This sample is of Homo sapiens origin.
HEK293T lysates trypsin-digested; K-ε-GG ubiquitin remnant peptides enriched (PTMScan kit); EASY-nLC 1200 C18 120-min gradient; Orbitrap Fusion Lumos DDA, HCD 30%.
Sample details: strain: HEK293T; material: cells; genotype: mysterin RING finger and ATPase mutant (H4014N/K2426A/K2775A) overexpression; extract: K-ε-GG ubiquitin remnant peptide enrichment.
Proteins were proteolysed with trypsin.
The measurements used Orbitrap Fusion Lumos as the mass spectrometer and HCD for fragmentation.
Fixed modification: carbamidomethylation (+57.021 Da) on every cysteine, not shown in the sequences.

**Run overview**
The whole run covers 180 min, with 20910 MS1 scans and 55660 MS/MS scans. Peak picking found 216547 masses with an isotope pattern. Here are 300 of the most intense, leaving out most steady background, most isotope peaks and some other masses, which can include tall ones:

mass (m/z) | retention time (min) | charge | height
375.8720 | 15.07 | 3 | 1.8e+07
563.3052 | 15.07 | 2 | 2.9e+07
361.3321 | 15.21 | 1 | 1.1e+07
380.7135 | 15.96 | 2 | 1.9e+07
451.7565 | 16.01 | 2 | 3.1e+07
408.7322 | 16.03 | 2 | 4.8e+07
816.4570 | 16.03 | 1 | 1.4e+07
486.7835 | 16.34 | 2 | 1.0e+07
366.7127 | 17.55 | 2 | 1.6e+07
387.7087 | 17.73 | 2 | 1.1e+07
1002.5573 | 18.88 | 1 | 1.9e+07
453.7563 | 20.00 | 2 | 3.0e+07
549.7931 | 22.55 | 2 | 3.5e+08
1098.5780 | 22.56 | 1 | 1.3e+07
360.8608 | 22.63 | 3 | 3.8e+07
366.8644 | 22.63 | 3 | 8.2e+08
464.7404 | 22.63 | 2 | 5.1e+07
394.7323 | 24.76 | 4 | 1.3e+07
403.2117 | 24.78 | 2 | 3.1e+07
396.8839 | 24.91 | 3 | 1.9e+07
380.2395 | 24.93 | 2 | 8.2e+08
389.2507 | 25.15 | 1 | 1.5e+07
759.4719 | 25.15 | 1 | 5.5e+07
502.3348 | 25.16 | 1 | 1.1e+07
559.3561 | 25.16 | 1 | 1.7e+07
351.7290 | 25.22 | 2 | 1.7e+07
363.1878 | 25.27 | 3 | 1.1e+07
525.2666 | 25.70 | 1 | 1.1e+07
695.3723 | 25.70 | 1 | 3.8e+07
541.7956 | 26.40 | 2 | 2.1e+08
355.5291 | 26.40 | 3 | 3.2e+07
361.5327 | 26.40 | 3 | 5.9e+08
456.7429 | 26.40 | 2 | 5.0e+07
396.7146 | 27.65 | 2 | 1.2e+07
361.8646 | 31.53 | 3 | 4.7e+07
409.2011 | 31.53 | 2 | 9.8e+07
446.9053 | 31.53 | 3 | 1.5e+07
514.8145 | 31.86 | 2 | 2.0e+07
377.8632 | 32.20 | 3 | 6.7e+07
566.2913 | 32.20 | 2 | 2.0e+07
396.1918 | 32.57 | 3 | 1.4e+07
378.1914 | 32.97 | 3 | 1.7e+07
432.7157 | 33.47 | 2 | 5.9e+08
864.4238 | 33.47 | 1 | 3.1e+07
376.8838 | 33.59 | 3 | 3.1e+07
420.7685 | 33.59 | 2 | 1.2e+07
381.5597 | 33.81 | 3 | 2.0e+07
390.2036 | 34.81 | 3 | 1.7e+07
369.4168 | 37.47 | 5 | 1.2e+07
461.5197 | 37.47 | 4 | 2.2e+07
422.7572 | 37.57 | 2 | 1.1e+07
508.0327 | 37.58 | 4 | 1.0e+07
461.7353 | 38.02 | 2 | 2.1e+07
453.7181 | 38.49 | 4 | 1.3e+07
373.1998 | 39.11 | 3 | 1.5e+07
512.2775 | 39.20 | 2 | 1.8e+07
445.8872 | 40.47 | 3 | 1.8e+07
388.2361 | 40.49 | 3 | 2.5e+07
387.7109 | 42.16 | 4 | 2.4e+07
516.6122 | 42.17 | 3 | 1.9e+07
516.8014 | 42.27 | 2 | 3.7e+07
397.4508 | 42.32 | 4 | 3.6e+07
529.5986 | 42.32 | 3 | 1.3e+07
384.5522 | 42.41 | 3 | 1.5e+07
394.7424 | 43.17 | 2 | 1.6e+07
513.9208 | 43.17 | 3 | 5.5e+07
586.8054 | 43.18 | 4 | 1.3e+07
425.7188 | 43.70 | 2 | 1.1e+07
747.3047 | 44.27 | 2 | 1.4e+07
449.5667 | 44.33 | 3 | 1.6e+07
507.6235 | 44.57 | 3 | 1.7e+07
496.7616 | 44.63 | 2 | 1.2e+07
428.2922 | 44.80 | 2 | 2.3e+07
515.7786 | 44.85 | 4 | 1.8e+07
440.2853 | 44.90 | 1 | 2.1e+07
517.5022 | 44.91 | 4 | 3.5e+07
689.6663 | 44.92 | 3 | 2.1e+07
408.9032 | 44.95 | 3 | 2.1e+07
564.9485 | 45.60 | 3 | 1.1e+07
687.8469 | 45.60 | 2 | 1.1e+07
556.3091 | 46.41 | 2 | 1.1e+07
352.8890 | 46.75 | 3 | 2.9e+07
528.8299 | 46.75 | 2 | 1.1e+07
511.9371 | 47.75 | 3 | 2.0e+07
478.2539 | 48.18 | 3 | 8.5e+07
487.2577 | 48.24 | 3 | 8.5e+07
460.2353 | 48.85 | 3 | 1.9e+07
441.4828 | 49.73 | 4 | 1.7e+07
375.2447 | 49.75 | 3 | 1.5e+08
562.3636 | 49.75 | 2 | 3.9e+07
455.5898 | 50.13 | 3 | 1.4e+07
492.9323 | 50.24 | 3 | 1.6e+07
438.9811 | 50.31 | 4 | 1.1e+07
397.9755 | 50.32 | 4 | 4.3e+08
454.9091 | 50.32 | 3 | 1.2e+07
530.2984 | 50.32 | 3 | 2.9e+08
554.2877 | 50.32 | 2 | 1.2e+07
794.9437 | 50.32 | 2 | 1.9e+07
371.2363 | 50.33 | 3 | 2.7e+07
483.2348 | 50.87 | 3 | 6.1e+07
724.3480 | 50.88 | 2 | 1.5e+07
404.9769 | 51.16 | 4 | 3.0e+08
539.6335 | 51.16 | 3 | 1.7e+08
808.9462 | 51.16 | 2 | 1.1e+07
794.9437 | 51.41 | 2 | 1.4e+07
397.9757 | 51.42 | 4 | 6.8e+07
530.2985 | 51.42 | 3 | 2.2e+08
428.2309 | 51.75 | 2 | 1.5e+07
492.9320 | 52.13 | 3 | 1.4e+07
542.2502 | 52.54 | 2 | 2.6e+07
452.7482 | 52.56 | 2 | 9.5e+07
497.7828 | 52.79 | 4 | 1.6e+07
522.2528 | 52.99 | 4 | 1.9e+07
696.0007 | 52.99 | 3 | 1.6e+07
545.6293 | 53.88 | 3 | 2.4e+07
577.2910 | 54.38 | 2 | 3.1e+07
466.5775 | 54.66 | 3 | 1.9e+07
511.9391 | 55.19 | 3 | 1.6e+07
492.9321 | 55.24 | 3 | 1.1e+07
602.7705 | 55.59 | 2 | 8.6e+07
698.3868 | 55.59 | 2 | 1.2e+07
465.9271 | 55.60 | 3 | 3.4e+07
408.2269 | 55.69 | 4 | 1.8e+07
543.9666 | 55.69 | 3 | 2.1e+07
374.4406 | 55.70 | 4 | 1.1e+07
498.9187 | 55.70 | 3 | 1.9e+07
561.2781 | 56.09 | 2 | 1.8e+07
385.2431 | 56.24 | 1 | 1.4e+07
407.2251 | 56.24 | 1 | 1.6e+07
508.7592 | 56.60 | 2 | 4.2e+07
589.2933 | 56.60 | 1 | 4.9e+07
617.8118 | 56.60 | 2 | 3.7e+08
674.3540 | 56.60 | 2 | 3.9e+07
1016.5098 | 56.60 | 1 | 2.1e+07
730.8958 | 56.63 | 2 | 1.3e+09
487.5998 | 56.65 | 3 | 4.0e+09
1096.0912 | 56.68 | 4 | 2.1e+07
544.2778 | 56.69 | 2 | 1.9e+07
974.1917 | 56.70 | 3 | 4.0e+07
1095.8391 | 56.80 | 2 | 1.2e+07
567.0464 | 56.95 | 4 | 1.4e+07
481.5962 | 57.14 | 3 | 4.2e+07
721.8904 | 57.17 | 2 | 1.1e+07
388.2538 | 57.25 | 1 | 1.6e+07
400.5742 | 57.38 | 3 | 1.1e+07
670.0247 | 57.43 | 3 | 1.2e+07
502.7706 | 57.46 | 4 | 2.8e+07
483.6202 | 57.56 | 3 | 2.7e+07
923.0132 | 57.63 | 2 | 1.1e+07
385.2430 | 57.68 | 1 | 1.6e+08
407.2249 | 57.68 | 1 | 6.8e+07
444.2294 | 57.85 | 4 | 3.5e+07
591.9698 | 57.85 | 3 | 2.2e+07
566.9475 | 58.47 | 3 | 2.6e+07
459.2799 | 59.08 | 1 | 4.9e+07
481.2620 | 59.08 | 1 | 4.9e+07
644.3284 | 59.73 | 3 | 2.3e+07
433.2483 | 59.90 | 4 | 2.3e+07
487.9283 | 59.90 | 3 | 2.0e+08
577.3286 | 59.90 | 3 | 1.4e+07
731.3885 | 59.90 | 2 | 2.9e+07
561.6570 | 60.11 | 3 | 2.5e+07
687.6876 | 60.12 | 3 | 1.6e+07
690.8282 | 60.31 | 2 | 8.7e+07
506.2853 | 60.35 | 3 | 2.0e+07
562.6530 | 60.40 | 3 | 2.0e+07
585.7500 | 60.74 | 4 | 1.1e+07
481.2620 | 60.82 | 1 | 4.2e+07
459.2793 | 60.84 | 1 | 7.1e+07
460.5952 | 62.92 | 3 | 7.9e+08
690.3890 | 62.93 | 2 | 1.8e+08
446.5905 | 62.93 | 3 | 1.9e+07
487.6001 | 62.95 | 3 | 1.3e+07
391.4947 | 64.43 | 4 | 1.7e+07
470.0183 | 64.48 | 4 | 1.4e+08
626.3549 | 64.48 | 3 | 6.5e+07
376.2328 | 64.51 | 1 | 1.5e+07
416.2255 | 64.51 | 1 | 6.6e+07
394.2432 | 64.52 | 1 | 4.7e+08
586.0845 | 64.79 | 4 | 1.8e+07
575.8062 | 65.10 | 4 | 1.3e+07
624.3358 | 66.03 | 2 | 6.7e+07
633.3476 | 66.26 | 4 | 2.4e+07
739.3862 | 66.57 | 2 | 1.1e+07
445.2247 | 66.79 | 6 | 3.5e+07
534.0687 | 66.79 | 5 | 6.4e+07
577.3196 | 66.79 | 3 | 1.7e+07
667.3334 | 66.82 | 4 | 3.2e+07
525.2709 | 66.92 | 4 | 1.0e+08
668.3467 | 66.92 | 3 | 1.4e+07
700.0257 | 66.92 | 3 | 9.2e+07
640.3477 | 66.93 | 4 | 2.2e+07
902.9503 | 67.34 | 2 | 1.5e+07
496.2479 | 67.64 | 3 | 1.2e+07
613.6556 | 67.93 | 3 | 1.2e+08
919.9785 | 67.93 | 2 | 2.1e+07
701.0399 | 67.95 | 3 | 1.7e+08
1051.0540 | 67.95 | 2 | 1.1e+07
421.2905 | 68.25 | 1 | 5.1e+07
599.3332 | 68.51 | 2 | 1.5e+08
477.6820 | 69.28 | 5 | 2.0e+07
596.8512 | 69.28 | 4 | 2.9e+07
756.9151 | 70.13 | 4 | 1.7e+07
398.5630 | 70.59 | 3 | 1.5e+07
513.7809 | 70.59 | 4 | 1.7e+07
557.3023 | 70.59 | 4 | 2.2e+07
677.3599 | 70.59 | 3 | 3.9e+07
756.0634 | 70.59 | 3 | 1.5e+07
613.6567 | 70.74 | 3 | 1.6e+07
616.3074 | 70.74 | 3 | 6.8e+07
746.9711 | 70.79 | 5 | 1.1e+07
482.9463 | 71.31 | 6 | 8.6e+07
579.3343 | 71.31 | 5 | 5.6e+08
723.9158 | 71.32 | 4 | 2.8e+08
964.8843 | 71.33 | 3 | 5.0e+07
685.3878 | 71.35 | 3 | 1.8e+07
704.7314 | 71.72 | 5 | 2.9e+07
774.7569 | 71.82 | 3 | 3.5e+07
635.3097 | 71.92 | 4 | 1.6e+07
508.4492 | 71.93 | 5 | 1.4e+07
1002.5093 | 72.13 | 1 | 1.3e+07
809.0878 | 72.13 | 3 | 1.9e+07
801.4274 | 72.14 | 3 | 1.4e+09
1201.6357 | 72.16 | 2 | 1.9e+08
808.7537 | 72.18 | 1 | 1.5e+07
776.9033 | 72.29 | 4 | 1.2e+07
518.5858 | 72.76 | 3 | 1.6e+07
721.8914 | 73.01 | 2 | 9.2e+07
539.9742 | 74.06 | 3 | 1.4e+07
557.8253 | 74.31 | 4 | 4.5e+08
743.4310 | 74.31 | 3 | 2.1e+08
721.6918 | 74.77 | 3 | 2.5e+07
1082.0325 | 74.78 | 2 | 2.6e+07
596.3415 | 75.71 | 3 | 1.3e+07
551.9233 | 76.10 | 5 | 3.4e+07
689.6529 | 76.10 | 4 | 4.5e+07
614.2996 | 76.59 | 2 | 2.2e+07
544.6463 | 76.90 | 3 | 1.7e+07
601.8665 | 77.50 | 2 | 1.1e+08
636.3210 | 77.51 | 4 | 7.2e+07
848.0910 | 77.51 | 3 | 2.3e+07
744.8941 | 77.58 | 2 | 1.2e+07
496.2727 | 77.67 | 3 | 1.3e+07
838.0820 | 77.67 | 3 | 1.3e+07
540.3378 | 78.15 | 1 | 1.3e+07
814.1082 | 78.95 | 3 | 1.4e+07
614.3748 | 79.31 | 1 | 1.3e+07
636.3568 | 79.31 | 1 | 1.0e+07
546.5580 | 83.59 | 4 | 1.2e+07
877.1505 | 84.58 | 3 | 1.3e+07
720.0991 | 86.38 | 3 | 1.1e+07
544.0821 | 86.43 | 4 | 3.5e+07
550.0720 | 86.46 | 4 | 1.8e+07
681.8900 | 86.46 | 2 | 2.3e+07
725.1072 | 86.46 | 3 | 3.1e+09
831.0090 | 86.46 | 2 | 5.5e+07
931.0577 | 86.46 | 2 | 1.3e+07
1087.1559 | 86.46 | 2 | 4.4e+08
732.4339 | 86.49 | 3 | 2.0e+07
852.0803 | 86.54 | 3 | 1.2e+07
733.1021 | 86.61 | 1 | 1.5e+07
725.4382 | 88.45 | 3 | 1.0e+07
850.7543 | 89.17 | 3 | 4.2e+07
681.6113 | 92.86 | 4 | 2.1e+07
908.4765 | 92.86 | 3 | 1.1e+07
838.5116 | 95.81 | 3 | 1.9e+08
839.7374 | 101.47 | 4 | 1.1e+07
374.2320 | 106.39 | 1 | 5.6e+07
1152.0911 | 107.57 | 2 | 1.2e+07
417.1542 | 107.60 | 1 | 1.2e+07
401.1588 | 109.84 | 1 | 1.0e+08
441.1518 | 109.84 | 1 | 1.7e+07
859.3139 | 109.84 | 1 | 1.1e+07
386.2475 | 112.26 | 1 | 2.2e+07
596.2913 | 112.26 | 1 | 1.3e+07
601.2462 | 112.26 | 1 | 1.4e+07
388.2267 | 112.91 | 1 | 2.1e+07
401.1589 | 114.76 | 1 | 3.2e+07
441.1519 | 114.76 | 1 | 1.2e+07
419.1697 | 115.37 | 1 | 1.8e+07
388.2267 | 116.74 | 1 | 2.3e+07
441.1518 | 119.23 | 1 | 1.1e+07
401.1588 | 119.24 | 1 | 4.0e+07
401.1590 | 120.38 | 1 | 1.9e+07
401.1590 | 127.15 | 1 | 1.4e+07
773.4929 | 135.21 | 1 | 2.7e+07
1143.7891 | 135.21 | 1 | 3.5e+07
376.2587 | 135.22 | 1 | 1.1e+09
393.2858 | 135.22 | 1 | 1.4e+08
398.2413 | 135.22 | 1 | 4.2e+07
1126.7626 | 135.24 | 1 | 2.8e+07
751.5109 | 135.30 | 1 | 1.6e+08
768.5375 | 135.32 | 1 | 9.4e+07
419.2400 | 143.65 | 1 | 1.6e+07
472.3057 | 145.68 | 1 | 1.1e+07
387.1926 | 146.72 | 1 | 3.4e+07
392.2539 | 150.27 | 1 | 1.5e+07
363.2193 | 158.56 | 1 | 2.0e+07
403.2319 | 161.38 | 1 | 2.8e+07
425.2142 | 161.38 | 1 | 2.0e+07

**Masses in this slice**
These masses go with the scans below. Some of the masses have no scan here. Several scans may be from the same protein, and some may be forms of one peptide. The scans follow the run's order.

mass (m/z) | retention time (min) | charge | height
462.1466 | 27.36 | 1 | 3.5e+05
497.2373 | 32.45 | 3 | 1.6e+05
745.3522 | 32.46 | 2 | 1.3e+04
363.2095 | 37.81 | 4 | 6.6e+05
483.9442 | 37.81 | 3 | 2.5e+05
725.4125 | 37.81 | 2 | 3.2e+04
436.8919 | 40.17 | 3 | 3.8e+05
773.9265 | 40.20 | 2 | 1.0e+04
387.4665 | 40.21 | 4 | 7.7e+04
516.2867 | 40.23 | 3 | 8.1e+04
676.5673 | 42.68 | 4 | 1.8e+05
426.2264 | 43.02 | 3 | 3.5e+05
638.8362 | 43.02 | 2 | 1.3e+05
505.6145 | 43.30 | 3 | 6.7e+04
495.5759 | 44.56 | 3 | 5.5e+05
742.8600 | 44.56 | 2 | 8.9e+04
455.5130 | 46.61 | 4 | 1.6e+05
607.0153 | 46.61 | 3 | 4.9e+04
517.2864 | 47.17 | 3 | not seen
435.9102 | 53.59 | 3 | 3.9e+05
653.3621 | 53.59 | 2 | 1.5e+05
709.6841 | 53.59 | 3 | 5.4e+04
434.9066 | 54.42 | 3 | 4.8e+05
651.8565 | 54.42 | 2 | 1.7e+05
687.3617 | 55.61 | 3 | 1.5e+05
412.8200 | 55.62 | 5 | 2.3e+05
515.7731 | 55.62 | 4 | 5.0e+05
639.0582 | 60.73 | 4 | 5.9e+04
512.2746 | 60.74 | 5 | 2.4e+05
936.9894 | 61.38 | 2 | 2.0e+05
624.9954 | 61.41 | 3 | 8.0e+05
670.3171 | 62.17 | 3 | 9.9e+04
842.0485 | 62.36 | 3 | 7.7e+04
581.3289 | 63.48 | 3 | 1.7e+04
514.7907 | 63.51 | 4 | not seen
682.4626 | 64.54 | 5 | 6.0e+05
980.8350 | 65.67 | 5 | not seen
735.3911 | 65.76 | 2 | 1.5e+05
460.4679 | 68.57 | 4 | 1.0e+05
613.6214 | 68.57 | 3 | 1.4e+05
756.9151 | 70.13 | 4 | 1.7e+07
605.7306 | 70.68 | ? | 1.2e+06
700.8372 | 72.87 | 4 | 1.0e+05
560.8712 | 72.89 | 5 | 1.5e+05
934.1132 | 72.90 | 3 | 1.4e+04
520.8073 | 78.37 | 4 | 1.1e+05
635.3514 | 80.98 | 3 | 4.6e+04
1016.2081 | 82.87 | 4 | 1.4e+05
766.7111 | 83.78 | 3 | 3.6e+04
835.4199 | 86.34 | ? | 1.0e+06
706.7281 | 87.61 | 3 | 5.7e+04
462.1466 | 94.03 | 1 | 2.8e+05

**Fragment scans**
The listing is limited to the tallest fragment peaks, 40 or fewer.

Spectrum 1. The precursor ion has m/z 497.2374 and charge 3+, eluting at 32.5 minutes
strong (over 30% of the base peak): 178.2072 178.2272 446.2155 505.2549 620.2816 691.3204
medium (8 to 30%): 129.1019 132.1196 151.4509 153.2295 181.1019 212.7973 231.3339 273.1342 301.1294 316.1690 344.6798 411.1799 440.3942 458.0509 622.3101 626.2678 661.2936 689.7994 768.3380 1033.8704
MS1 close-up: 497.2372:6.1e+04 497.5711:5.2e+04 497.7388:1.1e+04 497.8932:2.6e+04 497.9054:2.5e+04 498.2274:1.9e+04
Best hit: HYQK[GG]QADGLCR [90%]
Source protein: Tyrosine-protein kinase Lyn (LYN, P07948)
Fragment matches: 273.13 is a(2) | 301.13 is b(2) | 411.18 is b(3)-H2O | 505.25 is y(4) | 620.28 is y(5) | 691.32 is y(6)

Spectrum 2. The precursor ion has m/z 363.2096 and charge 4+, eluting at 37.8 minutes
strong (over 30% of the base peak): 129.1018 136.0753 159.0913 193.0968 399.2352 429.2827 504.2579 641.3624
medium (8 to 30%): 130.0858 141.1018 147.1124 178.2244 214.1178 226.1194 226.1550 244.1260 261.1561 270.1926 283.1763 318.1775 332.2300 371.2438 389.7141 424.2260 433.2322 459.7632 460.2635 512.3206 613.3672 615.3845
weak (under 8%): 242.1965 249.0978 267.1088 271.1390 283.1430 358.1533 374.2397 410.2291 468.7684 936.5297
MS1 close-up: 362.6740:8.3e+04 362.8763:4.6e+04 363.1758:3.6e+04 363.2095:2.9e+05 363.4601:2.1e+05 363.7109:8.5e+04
Best hit: RLEIEHSVPK[GG]K [98%]
Source protein: Insulin-like growth factor 2 mRNA-binding protein 1 (IGF2BP1, Q9NZI8)
Fragment matches: 129.10 is y(1)-H2O | 130.09 is y(1)-NH3 | 147.11 is y(1) | 242.20 is a(2) | 270.19 is b(2) | 371.24 is a(3) | 389.71 is b(6)++ | 399.24 is b(3) | 424.23 is b(7)-H2O++ | 433.23 is b(7)++ | 512.32 is b(4) | 613.37 is a(5) | 641.36 is b(5)

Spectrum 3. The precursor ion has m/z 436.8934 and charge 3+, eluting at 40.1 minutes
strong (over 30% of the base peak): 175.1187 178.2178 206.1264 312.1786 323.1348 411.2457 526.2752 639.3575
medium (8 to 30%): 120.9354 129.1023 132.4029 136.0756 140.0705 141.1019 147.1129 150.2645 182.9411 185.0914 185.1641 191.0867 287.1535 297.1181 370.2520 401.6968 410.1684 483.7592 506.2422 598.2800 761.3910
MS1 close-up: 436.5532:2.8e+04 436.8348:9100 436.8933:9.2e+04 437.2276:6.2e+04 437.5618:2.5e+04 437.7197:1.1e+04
Best hit: [Gln->pyro-Glu]-QTQSK[GG]IDVHR [99%]
Source protein: Insulin-like growth factor 2 mRNA-binding protein 1 (IGF2BP1, Q9NZI8) (or a close relative)
Fragment matches: 175.12 is y(1) | 185.09 is a(2) | 206.13 is y(3)++ | 312.18 is y(2) | 323.13 is b(3)-H2O | 410.17 is b(4)-H2O | 411.25 is y(3) | 526.28 is y(4) | 639.36 is y(5)

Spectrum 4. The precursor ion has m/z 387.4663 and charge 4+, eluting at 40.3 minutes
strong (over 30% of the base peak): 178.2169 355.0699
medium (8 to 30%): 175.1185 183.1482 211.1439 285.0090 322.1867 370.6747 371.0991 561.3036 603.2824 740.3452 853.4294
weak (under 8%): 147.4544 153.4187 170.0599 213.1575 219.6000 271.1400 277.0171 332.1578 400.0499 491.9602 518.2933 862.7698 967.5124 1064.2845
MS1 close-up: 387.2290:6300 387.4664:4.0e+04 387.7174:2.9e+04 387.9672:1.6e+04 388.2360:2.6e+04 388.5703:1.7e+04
Best hit: AK[GG]AVPLIHQEGNR [90%]
Source protein: AH receptor-interacting protein (AIP, O00170)
Fragment matches: 175.12 is y(1) | 370.67 is y(6)++ | 603.28 is y(5) | 740.35 is y(6) | 853.43 is y(7)

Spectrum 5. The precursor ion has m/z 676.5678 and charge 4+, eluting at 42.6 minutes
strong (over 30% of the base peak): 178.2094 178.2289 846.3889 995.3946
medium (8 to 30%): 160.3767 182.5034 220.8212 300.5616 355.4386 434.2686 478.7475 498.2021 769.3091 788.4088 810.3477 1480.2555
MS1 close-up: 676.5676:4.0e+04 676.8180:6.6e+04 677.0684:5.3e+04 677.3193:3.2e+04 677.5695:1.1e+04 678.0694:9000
Best hit: K[GG]ENAGAAEKAISVHSTPEGCSSACK [30%]; else KENAGAAEK[GG]AISVHSTPEGCSSACK [25%]
The peaks do not settle the modification site.
Source protein: Insulin-like growth factor 2 mRNA-binding protein 1 (IGF2BP1, Q9NZI8), if the peptide is right
Fragment matches (top candidate): 498.20 is y(9)++ | 769.31 is y(7) | 810.35 is y(15)++ | 995.39 is y(9)

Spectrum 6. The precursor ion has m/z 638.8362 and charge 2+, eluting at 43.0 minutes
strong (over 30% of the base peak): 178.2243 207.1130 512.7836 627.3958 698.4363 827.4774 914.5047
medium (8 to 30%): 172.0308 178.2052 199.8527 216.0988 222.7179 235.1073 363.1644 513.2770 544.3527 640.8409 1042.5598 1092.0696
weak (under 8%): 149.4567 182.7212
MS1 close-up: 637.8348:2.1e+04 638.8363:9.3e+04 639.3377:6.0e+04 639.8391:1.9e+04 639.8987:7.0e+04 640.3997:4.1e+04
Best hit: SFQSEAPLK[GG]R [99%]
Source protein: Centriolar coiled-coil protein of 110 kDa (CCP110, O43303)
Fragment matches: 207.11 is a(2) | 216.10 is internal QS | 235.11 is b(2) | 363.16 is b(3) | 512.78 is y(8)-H2O++ | 513.28 is y(8)-NH3++ | 627.40 is y(4) | 698.44 is y(5) | 827.48 is y(6) | 914.50 is y(7) | 1042.56 is y(8)

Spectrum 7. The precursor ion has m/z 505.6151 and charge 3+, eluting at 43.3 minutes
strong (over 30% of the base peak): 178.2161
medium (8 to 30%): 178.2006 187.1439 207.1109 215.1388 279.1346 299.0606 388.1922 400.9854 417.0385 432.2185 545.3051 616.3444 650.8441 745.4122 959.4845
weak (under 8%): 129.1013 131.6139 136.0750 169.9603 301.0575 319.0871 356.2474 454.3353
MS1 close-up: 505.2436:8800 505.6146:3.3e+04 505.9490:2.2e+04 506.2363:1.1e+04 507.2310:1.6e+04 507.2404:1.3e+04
Best hit: LTVK[GG]SQQALQER [90%]
Source protein: Sperm-associated antigen 5 (SPAG5, Q96R06)
Fragment matches: 187.14 is a(2) | 215.14 is b(2) | 432.22 is y(3) | 545.31 is y(4) | 616.34 is y(5) | 650.84 is y(10)++ | 959.48 is y(8)

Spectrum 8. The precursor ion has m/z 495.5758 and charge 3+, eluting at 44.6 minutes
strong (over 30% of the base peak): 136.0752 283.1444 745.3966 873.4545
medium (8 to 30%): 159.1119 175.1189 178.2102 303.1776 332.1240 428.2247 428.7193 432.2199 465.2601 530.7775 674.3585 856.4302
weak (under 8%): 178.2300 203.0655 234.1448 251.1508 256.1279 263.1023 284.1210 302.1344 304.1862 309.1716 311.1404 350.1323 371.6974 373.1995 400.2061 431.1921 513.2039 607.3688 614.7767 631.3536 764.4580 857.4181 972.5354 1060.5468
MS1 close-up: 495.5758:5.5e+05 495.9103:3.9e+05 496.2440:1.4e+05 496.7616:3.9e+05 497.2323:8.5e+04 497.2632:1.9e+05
Best hit: YFDSVQAK[GG]EQR [99%]
Source protein: E3 ubiquitin-protein ligase UBR2 (UBR2, Q8IWV8)
Fragment matches: 136.08 is Imm-Y | 175.12 is y(1) | 203.07 is internal DS | 263.10 is internal FD | 283.14 is a(2) | 302.13 is internal DSV | 303.18 is y(2) | 311.14 is b(2) | 332.12 is internal FDS-H2O | 350.13 is internal FDS | 373.20 is y(5)++ | 428.22 is y(6)-H2O++ | 428.72 is y(6)-NH3++ | 432.22 is y(3) | 513.20 is b(4) | 674.36 is y(4) | 745.40 is y(5) | 856.43 is y(6)-NH3 | 873.45 is y(6)

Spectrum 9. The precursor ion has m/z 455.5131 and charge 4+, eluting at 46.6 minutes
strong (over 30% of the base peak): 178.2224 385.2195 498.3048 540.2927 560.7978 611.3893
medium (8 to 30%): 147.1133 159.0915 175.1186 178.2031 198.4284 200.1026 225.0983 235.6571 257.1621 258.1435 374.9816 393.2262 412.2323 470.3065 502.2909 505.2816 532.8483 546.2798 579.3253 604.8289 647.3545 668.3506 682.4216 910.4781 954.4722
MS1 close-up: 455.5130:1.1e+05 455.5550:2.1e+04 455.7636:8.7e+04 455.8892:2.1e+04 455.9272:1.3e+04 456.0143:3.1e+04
Best hit: IRDILAQVK[GG]QQHQK [99%]
Source protein: Insulin-like growth factor 2 mRNA-binding protein 1 (IGF2BP1, Q9NZI8)
Fragment matches: 147.11 is y(1) | 200.10 is internal AQ | 257.16 is y(2)-H2O | 258.14 is y(2)-NH3 | 385.22 is b(3) | 412.23 is y(3) | 470.31 is a(4) | 498.30 is b(4) | 505.28 is y(7)++ | 540.29 is y(4) | 560.80 is y(8)-NH3++ | 604.83 is y(9)++ | 611.39 is b(5) | 668.35 is y(5) | 682.42 is b(6) | 910.48 is y(6)

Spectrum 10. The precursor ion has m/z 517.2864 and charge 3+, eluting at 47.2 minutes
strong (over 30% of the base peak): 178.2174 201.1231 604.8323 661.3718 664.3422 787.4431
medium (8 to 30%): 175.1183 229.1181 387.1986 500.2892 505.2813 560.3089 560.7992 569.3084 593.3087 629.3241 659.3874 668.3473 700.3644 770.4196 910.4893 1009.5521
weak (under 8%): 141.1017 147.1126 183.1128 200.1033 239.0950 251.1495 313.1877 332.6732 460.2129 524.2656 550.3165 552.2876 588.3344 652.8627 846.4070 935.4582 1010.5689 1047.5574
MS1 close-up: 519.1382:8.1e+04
Compared with scan 9, the neutral mass is about 269.19 Da lighter. Shared peaks include that scan's y(1), y(5), y(6), y(7)++ and y(9)++. Shifted by that mass: scan 9's b(4) to 229.12 (b(2) here).
Best hit: DILAQVK[GG]QQHQK [98%]
Source protein: Insulin-like growth factor 2 mRNA-binding protein 1 (IGF2BP1, Q9NZI8)
Fragment matches: 147.11 is y(1) | 200.10 is internal AQ | 201.12 is a(2) | 229.12 is b(2) | 313.19 is internal LAQ | 505.28 is y(7)++ | 524.27 is b(5)-NH3 | 569.31 is y(8)++ | 604.83 is y(9)++ | 652.86 is y(10)-NH3++ | 661.37 is y(10)++ | 668.35 is y(5) | 910.49 is y(6) | 1009.55 is y(7) | 1010.57 is b(8)

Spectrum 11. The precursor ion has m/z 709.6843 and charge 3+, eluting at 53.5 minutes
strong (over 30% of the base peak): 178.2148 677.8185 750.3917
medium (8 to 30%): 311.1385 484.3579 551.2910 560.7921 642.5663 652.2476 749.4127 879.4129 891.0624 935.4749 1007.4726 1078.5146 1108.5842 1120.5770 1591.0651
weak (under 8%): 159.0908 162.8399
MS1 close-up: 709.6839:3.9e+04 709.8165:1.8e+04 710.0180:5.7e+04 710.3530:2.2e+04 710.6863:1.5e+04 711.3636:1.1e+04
Best hit: GK[GG]AHAAVWNAQEAQADFAK [90%]
Source protein: AH receptor-interacting protein (AIP, O00170)
Fragment matches: 159.09 is Imm-W | 551.29 is y(5) | 560.79 is b(10)++ | 749.41 is b(7) | 750.39 is y(7) | 879.41 is y(8) | 935.47 is b(8) | 1007.47 is y(9) | 1078.51 is y(10) | 1120.58 is b(10)

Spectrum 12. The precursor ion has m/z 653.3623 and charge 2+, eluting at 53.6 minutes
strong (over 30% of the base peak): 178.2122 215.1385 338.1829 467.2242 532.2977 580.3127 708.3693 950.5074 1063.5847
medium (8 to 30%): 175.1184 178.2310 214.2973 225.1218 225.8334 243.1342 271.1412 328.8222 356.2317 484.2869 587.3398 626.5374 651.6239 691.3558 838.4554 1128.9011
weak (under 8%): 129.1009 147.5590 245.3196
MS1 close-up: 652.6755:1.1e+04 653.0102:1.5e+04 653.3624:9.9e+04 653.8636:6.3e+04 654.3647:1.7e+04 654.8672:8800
Best hit: EILK[GG]QIEYR [99%]
Source protein: Deoxynucleoside triphosphate triphosphohydrolase SAMHD1 (SAMHD1, Q9Y3Z3)
Fragment matches: 175.12 is y(1) | 215.14 is a(2) | 225.12 is b(2)-H2O | 243.13 is b(2) | 338.18 is y(2) | 356.23 is internal LK[GG] | 467.22 is y(3) | 484.29 is internal LK[GG]Q | 532.30 is y(7)++ | 580.31 is y(4) | 708.37 is y(5) | 950.51 is y(6) | 1063.58 is y(7)

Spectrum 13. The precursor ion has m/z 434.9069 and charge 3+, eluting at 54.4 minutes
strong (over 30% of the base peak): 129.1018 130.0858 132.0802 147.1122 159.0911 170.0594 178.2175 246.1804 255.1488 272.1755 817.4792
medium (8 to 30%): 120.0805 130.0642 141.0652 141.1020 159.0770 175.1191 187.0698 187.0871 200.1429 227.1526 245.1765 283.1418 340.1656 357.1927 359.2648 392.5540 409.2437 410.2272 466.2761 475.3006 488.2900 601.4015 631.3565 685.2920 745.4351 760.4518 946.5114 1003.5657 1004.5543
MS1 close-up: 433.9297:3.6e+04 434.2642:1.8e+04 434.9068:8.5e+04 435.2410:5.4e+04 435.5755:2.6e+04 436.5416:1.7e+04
Best hit: WLGESEK[GG]LVK [99%]
Source protein: Vacuolar protein sorting-associated protein 4A (VPS4A, Q9UN37) (or a close relative)
Fragment matches: 129.10 is y(1)-H2O | 130.09 is y(1)-NH3 | 147.11 is y(1) | 159.08 is internal GE-CO | 159.09 is Imm-W | 187.07 is internal GE | 246.18 is y(2) | 272.18 is a(2) | 357.19 is b(3) | 359.26 is y(3) | 409.24 is y(6)++ | 601.40 is y(4) | 817.48 is y(6) | 946.51 is y(7)

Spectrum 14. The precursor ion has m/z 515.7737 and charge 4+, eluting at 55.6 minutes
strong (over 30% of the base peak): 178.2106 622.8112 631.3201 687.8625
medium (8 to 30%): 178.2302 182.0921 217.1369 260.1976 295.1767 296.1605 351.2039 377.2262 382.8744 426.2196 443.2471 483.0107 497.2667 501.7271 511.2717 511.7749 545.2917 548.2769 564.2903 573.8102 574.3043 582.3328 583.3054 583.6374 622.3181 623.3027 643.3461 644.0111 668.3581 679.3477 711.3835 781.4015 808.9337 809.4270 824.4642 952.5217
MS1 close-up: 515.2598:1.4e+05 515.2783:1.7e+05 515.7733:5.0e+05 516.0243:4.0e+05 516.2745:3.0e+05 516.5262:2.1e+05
Best hit: QAIMK[GG]LN[Deamidated]GHQLENHALK [90%]
Source protein: Insulin-like growth factor 2 mRNA-binding protein 1 (IGF2BP1, Q9NZI8)
Fragment matches: 182.09 is b(2)-H2O | 260.20 is y(2) | 295.18 is b(3)-H2O | 296.16 is b(3)-NH3 | 382.87 is y(10)+++ | 426.22 is b(4)-H2O | 511.27 is prec-H2O++++ | 545.29 is y(9)++ | 573.81 is y(10)++ | 582.33 is y(5) | 583.31 is y(14)+++ | 583.64 is y(14)+++ isotope | 622.32 is y(11)-H2O++ | 622.81 is y(11)-NH3++ | 631.32 is y(11)++ | 668.36 is b(5)-H2O | 679.35 is y(12)-NH3++ | 687.86 is y(12)++ | 711.38 is y(6) | 808.93 is y(13)++ | 824.46 is y(7) | 952.52 is y(8)

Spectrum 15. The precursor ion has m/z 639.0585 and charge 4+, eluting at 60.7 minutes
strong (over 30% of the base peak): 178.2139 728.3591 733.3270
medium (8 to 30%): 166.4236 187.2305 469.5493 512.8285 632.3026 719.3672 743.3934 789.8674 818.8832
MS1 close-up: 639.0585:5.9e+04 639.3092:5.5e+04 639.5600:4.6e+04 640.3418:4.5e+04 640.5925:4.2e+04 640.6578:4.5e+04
Best hit: AGEIK[GG]GFTGIDSDYEKPETPER [60%]
Source protein: Bifunctional 3'-phosphoadenosine 5'-phosphosulfate synthase 2 (PAPSS2, O95340), if the peptide is right
Fragment matches: 632.30 is y(10)++ | 728.36 is y(6) | 733.33 is y(12)++ | 789.87 is y(13)++

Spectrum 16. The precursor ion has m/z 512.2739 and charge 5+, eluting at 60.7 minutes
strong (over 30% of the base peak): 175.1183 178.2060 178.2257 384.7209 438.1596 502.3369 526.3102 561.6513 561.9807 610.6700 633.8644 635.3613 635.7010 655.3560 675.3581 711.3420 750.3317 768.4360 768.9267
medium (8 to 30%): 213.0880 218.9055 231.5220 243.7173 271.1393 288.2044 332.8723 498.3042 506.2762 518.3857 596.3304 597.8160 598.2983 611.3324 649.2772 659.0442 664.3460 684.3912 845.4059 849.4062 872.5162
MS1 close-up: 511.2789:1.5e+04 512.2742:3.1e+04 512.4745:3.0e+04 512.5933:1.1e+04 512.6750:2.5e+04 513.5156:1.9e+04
Best hit: LK[GG]EENFFGPKEEVKLETHIR [70%]; else LKEENFFGPK[GG]EEVKLETHIR [15%]
The peaks do not settle the modification site.
Source protein: Insulin-like growth factor 2 mRNA-binding protein 1 (IGF2BP1, Q9NZI8)
Fragment matches (top candidate): 175.12 is y(1) | 288.20 is y(2) | 384.72 is y(6)++ | 498.30 is y(8)++ | 526.31 is y(4) | 561.65 is y(14)+++ | 561.98 is y(14)+++ isotope | 610.67 is y(15)+++ | 655.36 is y(5) | 711.34 is b(5)-NH3 | 768.44 is y(6)

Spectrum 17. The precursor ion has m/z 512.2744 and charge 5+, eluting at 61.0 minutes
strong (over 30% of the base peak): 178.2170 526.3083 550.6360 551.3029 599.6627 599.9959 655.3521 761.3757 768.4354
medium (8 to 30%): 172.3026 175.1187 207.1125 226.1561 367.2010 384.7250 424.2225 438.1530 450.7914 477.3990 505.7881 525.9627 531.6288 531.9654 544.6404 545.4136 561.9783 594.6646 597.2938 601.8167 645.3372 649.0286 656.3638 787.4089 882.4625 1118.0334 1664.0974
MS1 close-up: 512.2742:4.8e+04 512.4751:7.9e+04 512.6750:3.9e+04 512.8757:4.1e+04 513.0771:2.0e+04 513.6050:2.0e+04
Best hit: LKEENFFGPKEEVK[GG]LETHIR [80%]; else LKEENFFGPK[GG]EEVKLETHIR [5%]
The peaks do not settle the modification site.
Source protein: Insulin-like growth factor 2 mRNA-binding protein 1 (IGF2BP1, Q9NZI8)
Fragment matches (top candidate): 175.12 is y(1) | 384.73 is y(6)++ | 505.79 is y(7)++ | 526.31 is y(4) | 531.63 is y(12)+++ | 531.97 is y(12)+++ isotope | 550.64 is y(13)+++ | 599.66 is y(14)+++ | 600.00 is y(14)+++ isotope | 655.35 is y(5) | 761.38 is b(6) | 768.44 is y(6)

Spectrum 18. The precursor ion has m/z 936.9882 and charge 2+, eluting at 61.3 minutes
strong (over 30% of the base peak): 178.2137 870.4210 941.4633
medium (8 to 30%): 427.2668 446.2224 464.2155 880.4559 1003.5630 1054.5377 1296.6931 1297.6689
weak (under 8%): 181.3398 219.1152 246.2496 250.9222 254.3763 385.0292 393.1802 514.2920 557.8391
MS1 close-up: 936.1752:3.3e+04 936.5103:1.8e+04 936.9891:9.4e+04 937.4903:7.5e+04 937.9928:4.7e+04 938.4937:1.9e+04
Best hit: FASASIK[GG]IAPPETPDSK [90%]
Source protein: Insulin-like growth factor 2 mRNA-binding protein 1 (IGF2BP1, Q9NZI8)
Fragment matches: 219.12 is b(2) | 427.27 is internal K[GG]IA | 446.22 is y(4) | 464.22 is b(5) | 870.42 is y(8) | 941.46 is y(9) | 1003.56 is b(9) | 1054.54 is y(10) | 1296.69 is y(11)

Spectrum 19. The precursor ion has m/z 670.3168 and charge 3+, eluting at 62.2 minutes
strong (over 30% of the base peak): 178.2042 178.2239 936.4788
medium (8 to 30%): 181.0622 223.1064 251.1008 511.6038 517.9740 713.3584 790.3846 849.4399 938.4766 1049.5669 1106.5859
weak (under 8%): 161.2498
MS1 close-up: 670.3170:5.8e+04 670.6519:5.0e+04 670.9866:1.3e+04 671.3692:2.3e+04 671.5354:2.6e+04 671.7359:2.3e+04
Best hit: YSEQMTYGISSEK[GG]MLK [85%]
Source protein: Inhibitor of nuclear factor kappa-B kinase subunit alpha (CHUK, O15111)
Fragment matches: 223.11 is a(2) | 251.10 is b(2) | 849.44 is y(6) | 936.48 is y(7) | 1049.57 is y(8) | 1106.59 is y(9)

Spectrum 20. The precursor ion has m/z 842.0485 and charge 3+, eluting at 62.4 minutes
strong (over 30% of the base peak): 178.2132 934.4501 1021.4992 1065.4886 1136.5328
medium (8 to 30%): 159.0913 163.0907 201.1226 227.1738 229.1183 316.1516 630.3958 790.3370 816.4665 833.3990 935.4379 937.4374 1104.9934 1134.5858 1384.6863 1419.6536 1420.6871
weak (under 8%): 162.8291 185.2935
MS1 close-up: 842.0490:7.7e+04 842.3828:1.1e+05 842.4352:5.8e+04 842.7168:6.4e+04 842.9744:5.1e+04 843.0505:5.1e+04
Best hit: VESPGTYQQDPWAMTDEEK[GG]AK [90%]
Source protein: AH receptor-interacting protein (AIP, O00170)
Fragment matches: 159.09 is Imm-W | 201.12 is a(2) | 229.12 is b(2) | 316.15 is b(3) | 833.40 is y(6) | 934.45 is y(7) | 1065.49 is y(8) | 1104.99 is y(18)++ | 1136.53 is y(9) | 1419.65 is y(11)

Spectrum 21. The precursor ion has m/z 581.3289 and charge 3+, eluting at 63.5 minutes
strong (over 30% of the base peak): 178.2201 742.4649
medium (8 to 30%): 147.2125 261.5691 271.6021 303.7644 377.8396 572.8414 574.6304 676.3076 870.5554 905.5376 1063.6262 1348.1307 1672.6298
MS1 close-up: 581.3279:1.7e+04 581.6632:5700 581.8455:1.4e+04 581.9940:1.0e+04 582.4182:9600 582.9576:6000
Best hit: RGGFEEPVLLK[GG]NIR [60%]
Source protein: Deoxynucleoside triphosphate triphosphohydrolase SAMHD1 (SAMHD1, Q9Y3Z3), if the peptide is right
Fragment matches: 676.31 is b(6) | 870.56 is y(6)

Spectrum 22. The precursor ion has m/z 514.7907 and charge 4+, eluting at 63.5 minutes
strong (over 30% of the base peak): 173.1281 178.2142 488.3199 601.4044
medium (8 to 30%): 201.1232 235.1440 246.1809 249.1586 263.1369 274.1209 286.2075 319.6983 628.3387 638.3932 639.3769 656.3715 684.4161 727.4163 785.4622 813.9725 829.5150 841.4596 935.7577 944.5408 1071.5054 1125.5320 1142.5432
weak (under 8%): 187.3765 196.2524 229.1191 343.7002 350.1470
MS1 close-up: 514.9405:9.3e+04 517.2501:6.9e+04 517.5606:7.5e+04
Best hit: SLATTRPTVNADDLLK[GG]VK [90%]
Source protein: Vacuolar protein sorting-associated protein 4A (VPS4A, Q9UN37)
Fragment matches: 173.13 is a(2) | 201.12 is b(2) | 229.12 is internal DL | 246.18 is y(2) | 488.32 is y(3) | 601.40 is y(4) | 656.37 is y(11)-H2O++ | 727.42 is b(7) | 829.52 is y(6) | 944.54 is y(7)

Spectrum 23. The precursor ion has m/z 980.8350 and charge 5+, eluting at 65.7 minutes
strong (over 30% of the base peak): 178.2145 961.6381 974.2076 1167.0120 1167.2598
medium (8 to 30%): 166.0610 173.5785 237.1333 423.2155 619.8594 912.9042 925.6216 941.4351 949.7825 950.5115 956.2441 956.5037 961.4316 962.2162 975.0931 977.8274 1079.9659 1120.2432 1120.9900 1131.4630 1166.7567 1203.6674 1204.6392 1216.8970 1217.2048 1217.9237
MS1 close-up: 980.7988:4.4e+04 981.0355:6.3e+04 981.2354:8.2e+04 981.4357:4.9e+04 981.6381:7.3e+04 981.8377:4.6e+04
Best hit: not identified

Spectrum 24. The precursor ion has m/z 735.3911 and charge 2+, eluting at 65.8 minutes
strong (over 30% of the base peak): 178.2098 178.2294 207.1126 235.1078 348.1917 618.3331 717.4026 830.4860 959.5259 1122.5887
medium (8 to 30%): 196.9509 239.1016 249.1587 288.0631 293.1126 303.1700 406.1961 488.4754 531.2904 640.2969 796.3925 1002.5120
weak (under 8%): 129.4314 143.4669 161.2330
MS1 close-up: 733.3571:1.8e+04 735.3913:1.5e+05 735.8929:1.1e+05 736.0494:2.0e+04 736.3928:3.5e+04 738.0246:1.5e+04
Best hit: SFLYEIVSNK[GG]R [99%]
Source protein: Deoxynucleoside triphosphate triphosphohydrolase SAMHD1 (SAMHD1, Q9Y3Z3)
Fragment matches: 207.11 is a(2) | 235.11 is b(2) | 293.11 is internal YE | 348.19 is b(3) | 406.20 is internal LYE | 618.33 is y(4) | 640.30 is b(5) | 717.40 is y(5) | 830.49 is y(6) | 959.53 is y(7) | 1122.59 is y(8)

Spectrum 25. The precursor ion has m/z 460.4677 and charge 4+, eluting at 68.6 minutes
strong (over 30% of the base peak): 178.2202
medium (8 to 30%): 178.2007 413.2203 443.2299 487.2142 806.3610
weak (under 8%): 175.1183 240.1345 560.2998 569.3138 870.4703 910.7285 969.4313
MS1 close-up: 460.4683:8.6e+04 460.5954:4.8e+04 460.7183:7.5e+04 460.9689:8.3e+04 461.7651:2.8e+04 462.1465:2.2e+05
Best hit: DK[GG]EVGNLYDMFHTR [90%]
Source protein: Deoxynucleoside triphosphate triphosphohydrolase SAMHD1 (SAMHD1, Q9Y3Z3)
Fragment matches: 175.12 is y(1) | 413.22 is y(3) | 487.21 is b(3) | 560.30 is y(4) | 806.36 is y(6) | 969.43 is y(7)

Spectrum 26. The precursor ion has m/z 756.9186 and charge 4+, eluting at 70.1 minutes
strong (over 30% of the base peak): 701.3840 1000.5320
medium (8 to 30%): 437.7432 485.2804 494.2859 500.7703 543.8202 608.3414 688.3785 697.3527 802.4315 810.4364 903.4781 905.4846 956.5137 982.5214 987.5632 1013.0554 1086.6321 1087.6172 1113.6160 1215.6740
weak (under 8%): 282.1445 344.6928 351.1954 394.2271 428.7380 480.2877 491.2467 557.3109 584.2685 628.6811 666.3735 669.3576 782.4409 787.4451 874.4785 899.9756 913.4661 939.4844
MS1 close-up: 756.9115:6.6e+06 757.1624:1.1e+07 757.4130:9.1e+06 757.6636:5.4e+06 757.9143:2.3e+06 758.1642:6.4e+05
Best hit: not identified

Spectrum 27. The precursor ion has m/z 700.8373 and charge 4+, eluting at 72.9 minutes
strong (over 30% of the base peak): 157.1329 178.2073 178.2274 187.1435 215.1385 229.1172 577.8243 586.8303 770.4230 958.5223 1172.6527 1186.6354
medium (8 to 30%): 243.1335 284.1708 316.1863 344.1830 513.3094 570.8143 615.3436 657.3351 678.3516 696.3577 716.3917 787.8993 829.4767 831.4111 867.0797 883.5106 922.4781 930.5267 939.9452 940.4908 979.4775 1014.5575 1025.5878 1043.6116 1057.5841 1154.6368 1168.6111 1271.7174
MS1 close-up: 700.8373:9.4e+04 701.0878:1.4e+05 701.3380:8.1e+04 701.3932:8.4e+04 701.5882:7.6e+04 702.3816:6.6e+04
Best hit: AISVHSTPEGCSSACK[GG]MILEIMHK [90%]
Source protein: Insulin-like growth factor 2 mRNA-binding protein 1 (IGF2BP1, Q9NZI8)
Fragment matches: 157.13 is a(2) | 284.17 is y(2) | 657.34 is y(5) | 678.35 is b(7)-H2O | 696.36 is b(7) | 770.42 is y(6) | 787.90 is y(12)++ | 831.41 is y(13)++ | 883.51 is y(7) | 922.48 is b(9) | 939.95 is y(15)++ | 979.48 is b(10) | 1014.56 is y(8)

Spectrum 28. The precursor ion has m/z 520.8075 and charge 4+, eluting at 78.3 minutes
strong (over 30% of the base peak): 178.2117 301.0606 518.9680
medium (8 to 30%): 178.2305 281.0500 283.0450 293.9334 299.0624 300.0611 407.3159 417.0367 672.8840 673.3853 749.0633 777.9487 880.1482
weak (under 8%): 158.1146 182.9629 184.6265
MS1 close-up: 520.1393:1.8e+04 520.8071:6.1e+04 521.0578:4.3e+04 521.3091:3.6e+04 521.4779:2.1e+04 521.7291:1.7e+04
Best hit: EAVILPIK[GG]FPHLFTGKR [45%]; else EAVILPIKFPHLFTGK[GG]R [15%]
The peaks do not settle the modification site.
Source protein: Vacuolar protein sorting-associated protein 4A (VPS4A, Q9UN37) (or a close relative), if the peptide is right
Fragment matches (top candidate): 518.97 is y(12)+++ | 672.88 is y(10)++ | 673.39 is y(10)++ isotope | 777.95 is y(12)++

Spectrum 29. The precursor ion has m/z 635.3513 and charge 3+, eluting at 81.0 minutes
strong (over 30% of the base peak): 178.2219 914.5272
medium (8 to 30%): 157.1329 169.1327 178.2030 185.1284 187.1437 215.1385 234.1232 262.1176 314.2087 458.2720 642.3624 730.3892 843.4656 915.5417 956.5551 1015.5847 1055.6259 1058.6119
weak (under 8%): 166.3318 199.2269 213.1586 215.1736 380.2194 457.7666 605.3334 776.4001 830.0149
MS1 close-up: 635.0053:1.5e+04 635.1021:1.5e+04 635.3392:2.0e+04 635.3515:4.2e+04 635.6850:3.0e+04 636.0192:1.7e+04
Best hit: ALEVAEYLTPVLK[GG]ESK [70%]; else ALEVAEYLTPVLKESK[GG] [20%]
The peaks do not settle the modification site.
Source protein: Ubiquitin-like-conjugating enzyme ATG3 (ATG3, Q9NT62)
Fragment matches (top candidate): 157.13 is a(2) | 185.13 is b(2) | 457.77 is y(7)++ | 458.27 is y(7)++ isotope | 605.33 is y(4) | 914.53 is y(7) | 1015.58 is y(8)

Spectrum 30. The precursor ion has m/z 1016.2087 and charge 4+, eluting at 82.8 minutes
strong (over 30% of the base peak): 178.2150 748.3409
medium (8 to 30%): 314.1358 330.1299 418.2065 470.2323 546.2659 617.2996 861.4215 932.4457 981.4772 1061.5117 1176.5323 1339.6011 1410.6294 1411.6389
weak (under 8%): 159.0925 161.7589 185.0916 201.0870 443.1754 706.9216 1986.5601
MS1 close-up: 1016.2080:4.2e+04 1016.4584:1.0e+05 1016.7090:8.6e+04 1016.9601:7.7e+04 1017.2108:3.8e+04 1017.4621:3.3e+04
Best hit: [Acetyl]-AAEEPQQQK[GG]QEPLGSDSEGVNCLAYDEAIMAQQDR [90%]
Source protein: Ubiquitin thioesterase OTUB1 (OTUB1, Q96FW1)
Fragment matches: 185.09 is b(2) | 201.09 is internal AE | 314.14 is b(3) | 330.13 is internal AEE | 418.21 is y(3) | 443.18 is b(4) | 546.27 is y(4) | 617.30 is y(5) | 748.34 is y(6) | 861.42 is y(7) | 932.45 is y(8) | 1061.51 is y(9) | 1176.53 is y(10) | 1339.60 is y(11) | 1410.63 is y(12) | 1411.64 is y(12) isotope

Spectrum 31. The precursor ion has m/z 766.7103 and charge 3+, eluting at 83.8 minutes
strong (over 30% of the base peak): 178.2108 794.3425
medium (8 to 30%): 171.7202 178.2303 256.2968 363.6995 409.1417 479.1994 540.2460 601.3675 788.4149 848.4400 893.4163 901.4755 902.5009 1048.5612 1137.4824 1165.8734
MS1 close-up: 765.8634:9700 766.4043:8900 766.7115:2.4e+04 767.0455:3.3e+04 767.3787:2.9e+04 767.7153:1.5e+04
Best hit: [Gln->pyro-Glu]-QHK[GG]PSIIFIDEVDSLCGSR [90%]
Source protein: Vacuolar protein sorting-associated protein 4A (VPS4A, Q9UN37)
Fragment matches: 479.20 is y(4) | 788.41 is b(6) | 794.34 is y(7) | 893.42 is y(8) | 901.48 is b(7) | 1048.56 is b(8) | 1137.48 is y(10)

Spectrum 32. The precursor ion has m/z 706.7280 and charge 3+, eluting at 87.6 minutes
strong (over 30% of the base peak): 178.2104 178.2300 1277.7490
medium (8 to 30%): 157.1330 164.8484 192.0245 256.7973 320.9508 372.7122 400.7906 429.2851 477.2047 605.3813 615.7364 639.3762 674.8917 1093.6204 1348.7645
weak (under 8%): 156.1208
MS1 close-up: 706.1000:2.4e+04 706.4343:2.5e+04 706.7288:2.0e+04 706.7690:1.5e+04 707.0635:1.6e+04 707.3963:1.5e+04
Best hit: LAETQNIAPSFVK[GG]GFLLR [60%]
Source protein: ATP-dependent zinc metalloprotease YME1L1 (YME1L1, Q96TA2), if the peptide is right
Fragment matches: 157.13 is a(2) | 605.38 is y(5) | 639.38 is y(10)++ | 674.89 is y(11)++ | 1277.75 is y(10) | 1348.76 is y(11)

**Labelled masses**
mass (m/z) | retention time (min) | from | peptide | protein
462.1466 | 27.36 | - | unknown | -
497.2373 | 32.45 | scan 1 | HYQK[GG]QADGLCR | LYN
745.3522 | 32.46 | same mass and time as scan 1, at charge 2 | HYQK[GG]QADGLCR | LYN
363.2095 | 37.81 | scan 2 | RLEIEHSVPK[GG]K | IGF2BP1
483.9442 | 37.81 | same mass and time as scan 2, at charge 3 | RLEIEHSVPK[GG]K | IGF2BP1
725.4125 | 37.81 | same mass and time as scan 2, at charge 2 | RLEIEHSVPK[GG]K | IGF2BP1
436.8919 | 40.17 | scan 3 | [Gln->pyro-Glu]-QTQSK[GG]IDVHR | IGF2BP1 (or a close relative)
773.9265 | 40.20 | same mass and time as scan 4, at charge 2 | AK[GG]AVPLIHQEGNR | AIP
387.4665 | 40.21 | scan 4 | AK[GG]AVPLIHQEGNR | AIP
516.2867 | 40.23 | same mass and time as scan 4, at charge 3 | AK[GG]AVPLIHQEGNR | AIP
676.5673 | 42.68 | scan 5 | K[GG]ENAGAAEKAISVHSTPEGCSSACK (only a guess) | IGF2BP1, if the peptide is right
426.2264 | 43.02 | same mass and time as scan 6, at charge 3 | SFQSEAPLK[GG]R | CCP110
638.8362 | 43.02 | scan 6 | SFQSEAPLK[GG]R | CCP110
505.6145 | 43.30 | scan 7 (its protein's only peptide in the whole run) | LTVK[GG]SQQALQER | SPAG5 (rests on one peptide)
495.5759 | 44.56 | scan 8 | YFDSVQAK[GG]EQR | UBR2
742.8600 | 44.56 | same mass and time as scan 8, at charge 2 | YFDSVQAK[GG]EQR | UBR2
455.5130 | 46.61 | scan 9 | IRDILAQVK[GG]QQHQK | IGF2BP1
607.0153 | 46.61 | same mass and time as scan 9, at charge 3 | IRDILAQVK[GG]QQHQK | IGF2BP1
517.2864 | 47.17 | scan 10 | DILAQVK[GG]QQHQK | IGF2BP1
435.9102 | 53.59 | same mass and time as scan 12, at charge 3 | EILK[GG]QIEYR | SAMHD1
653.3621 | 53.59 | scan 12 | EILK[GG]QIEYR | SAMHD1
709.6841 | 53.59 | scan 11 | GK[GG]AHAAVWNAQEAQADFAK | AIP
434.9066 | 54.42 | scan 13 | WLGESEK[GG]LVK | VPS4A (or a close relative)
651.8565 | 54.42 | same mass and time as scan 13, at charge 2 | WLGESEK[GG]LVK | VPS4A (or a close relative)
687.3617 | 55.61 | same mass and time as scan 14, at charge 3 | QAIMK[GG]LN[Deamidated]GHQLENHALK | IGF2BP1
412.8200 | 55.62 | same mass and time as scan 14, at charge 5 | QAIMK[GG]LN[Deamidated]GHQLENHALK | IGF2BP1
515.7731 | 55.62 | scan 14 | QAIMK[GG]LN[Deamidated]GHQLENHALK | IGF2BP1
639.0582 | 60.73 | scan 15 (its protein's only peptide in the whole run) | AGEIK[GG]GFTGIDSDYEKPETPER (uncertain) | PAPSS2, if the peptide is right (rests on one peptide)
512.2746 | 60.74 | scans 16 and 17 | LKEENFFGPKEEVK[GG]LETHIR (site uncertain) | IGF2BP1
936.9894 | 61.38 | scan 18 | FASASIK[GG]IAPPETPDSK | IGF2BP1
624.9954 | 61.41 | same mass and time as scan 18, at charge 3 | FASASIK[GG]IAPPETPDSK | IGF2BP1
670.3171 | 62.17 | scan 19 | YSEQMTYGISSEK[GG]MLK | CHUK
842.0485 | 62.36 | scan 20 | VESPGTYQQDPWAMTDEEK[GG]AK | AIP
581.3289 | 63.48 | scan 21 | RGGFEEPVLLK[GG]NIR (uncertain) | SAMHD1, if the peptide is right
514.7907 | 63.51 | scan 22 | SLATTRPTVNADDLLK[GG]VK | VPS4A
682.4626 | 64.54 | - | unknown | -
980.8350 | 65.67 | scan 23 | unknown | -
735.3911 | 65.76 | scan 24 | SFLYEIVSNK[GG]R | SAMHD1
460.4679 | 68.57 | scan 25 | DK[GG]EVGNLYDMFHTR | SAMHD1
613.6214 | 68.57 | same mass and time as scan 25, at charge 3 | DK[GG]EVGNLYDMFHTR | SAMHD1
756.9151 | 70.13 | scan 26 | unknown | -
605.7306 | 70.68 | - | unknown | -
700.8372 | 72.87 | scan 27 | AISVHSTPEGCSSACK[GG]MILEIMHK | IGF2BP1
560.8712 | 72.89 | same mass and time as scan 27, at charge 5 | AISVHSTPEGCSSACK[GG]MILEIMHK | IGF2BP1
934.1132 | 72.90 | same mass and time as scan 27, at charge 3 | AISVHSTPEGCSSACK[GG]MILEIMHK | IGF2BP1
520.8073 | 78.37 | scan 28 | EAVILPIK[GG]FPHLFTGKR (only a guess) | VPS4A (or a close relative), if the peptide is right
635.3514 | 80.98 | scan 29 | ALEVAEYLTPVLK[GG]ESK (site uncertain) | ATG3
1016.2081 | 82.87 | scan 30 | [Acetyl]-AAEEPQQQK[GG]QEPLGSDSEGVNCLAYDEAIMAQQDR | OTUB1
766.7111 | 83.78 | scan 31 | [Gln->pyro-Glu]-QHK[GG]PSIIFIDEVDSLCGSR | VPS4A
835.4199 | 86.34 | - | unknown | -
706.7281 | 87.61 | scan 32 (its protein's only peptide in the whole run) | LAETQNIAPSFVK[GG]GFLLR (uncertain) | YME1L1, if the peptide is right (rests on one peptide)
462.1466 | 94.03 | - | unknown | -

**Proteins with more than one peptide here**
- Scans 2, 3, 9, 10, 14, 16, 17, 18 and 27: 8 peptides of Insulin-like growth factor 2 mRNA-binding protein 1 (IGF2BP1, Q9NZI8). These scans cover residues 67-77, 134-150, 224-233, 243-266, 434-450, 474-493 and 553-566 of its 577 residues. 1 of the peptides could also come from a close relative. Scan 5 may belong here too.
- Scans 4, 11 and 20: 3 peptides of AH receptor-interacting protein (AIP, O00170). These scans cover residues 157-188 and 272-290 of its 330 residues.
- Scans 12, 24 and 25: 3 peptides of Deoxynucleoside triphosphate triphosphohydrolase SAMHD1 (SAMHD1, Q9Y3Z3). These scans cover residues 295-305, 353-366 and 443-451 of its 626 residues. Scan 21 may belong here too.
- Scans 13, 22 and 31: 3 peptides of Vacuolar protein sorting-associated protein 4A (VPS4A, Q9UN37). These scans cover residues 201-210, 218-236 and 410-427 of its 437 residues. 1 of the peptides could also come from a close relative. Scan 28 may belong here too.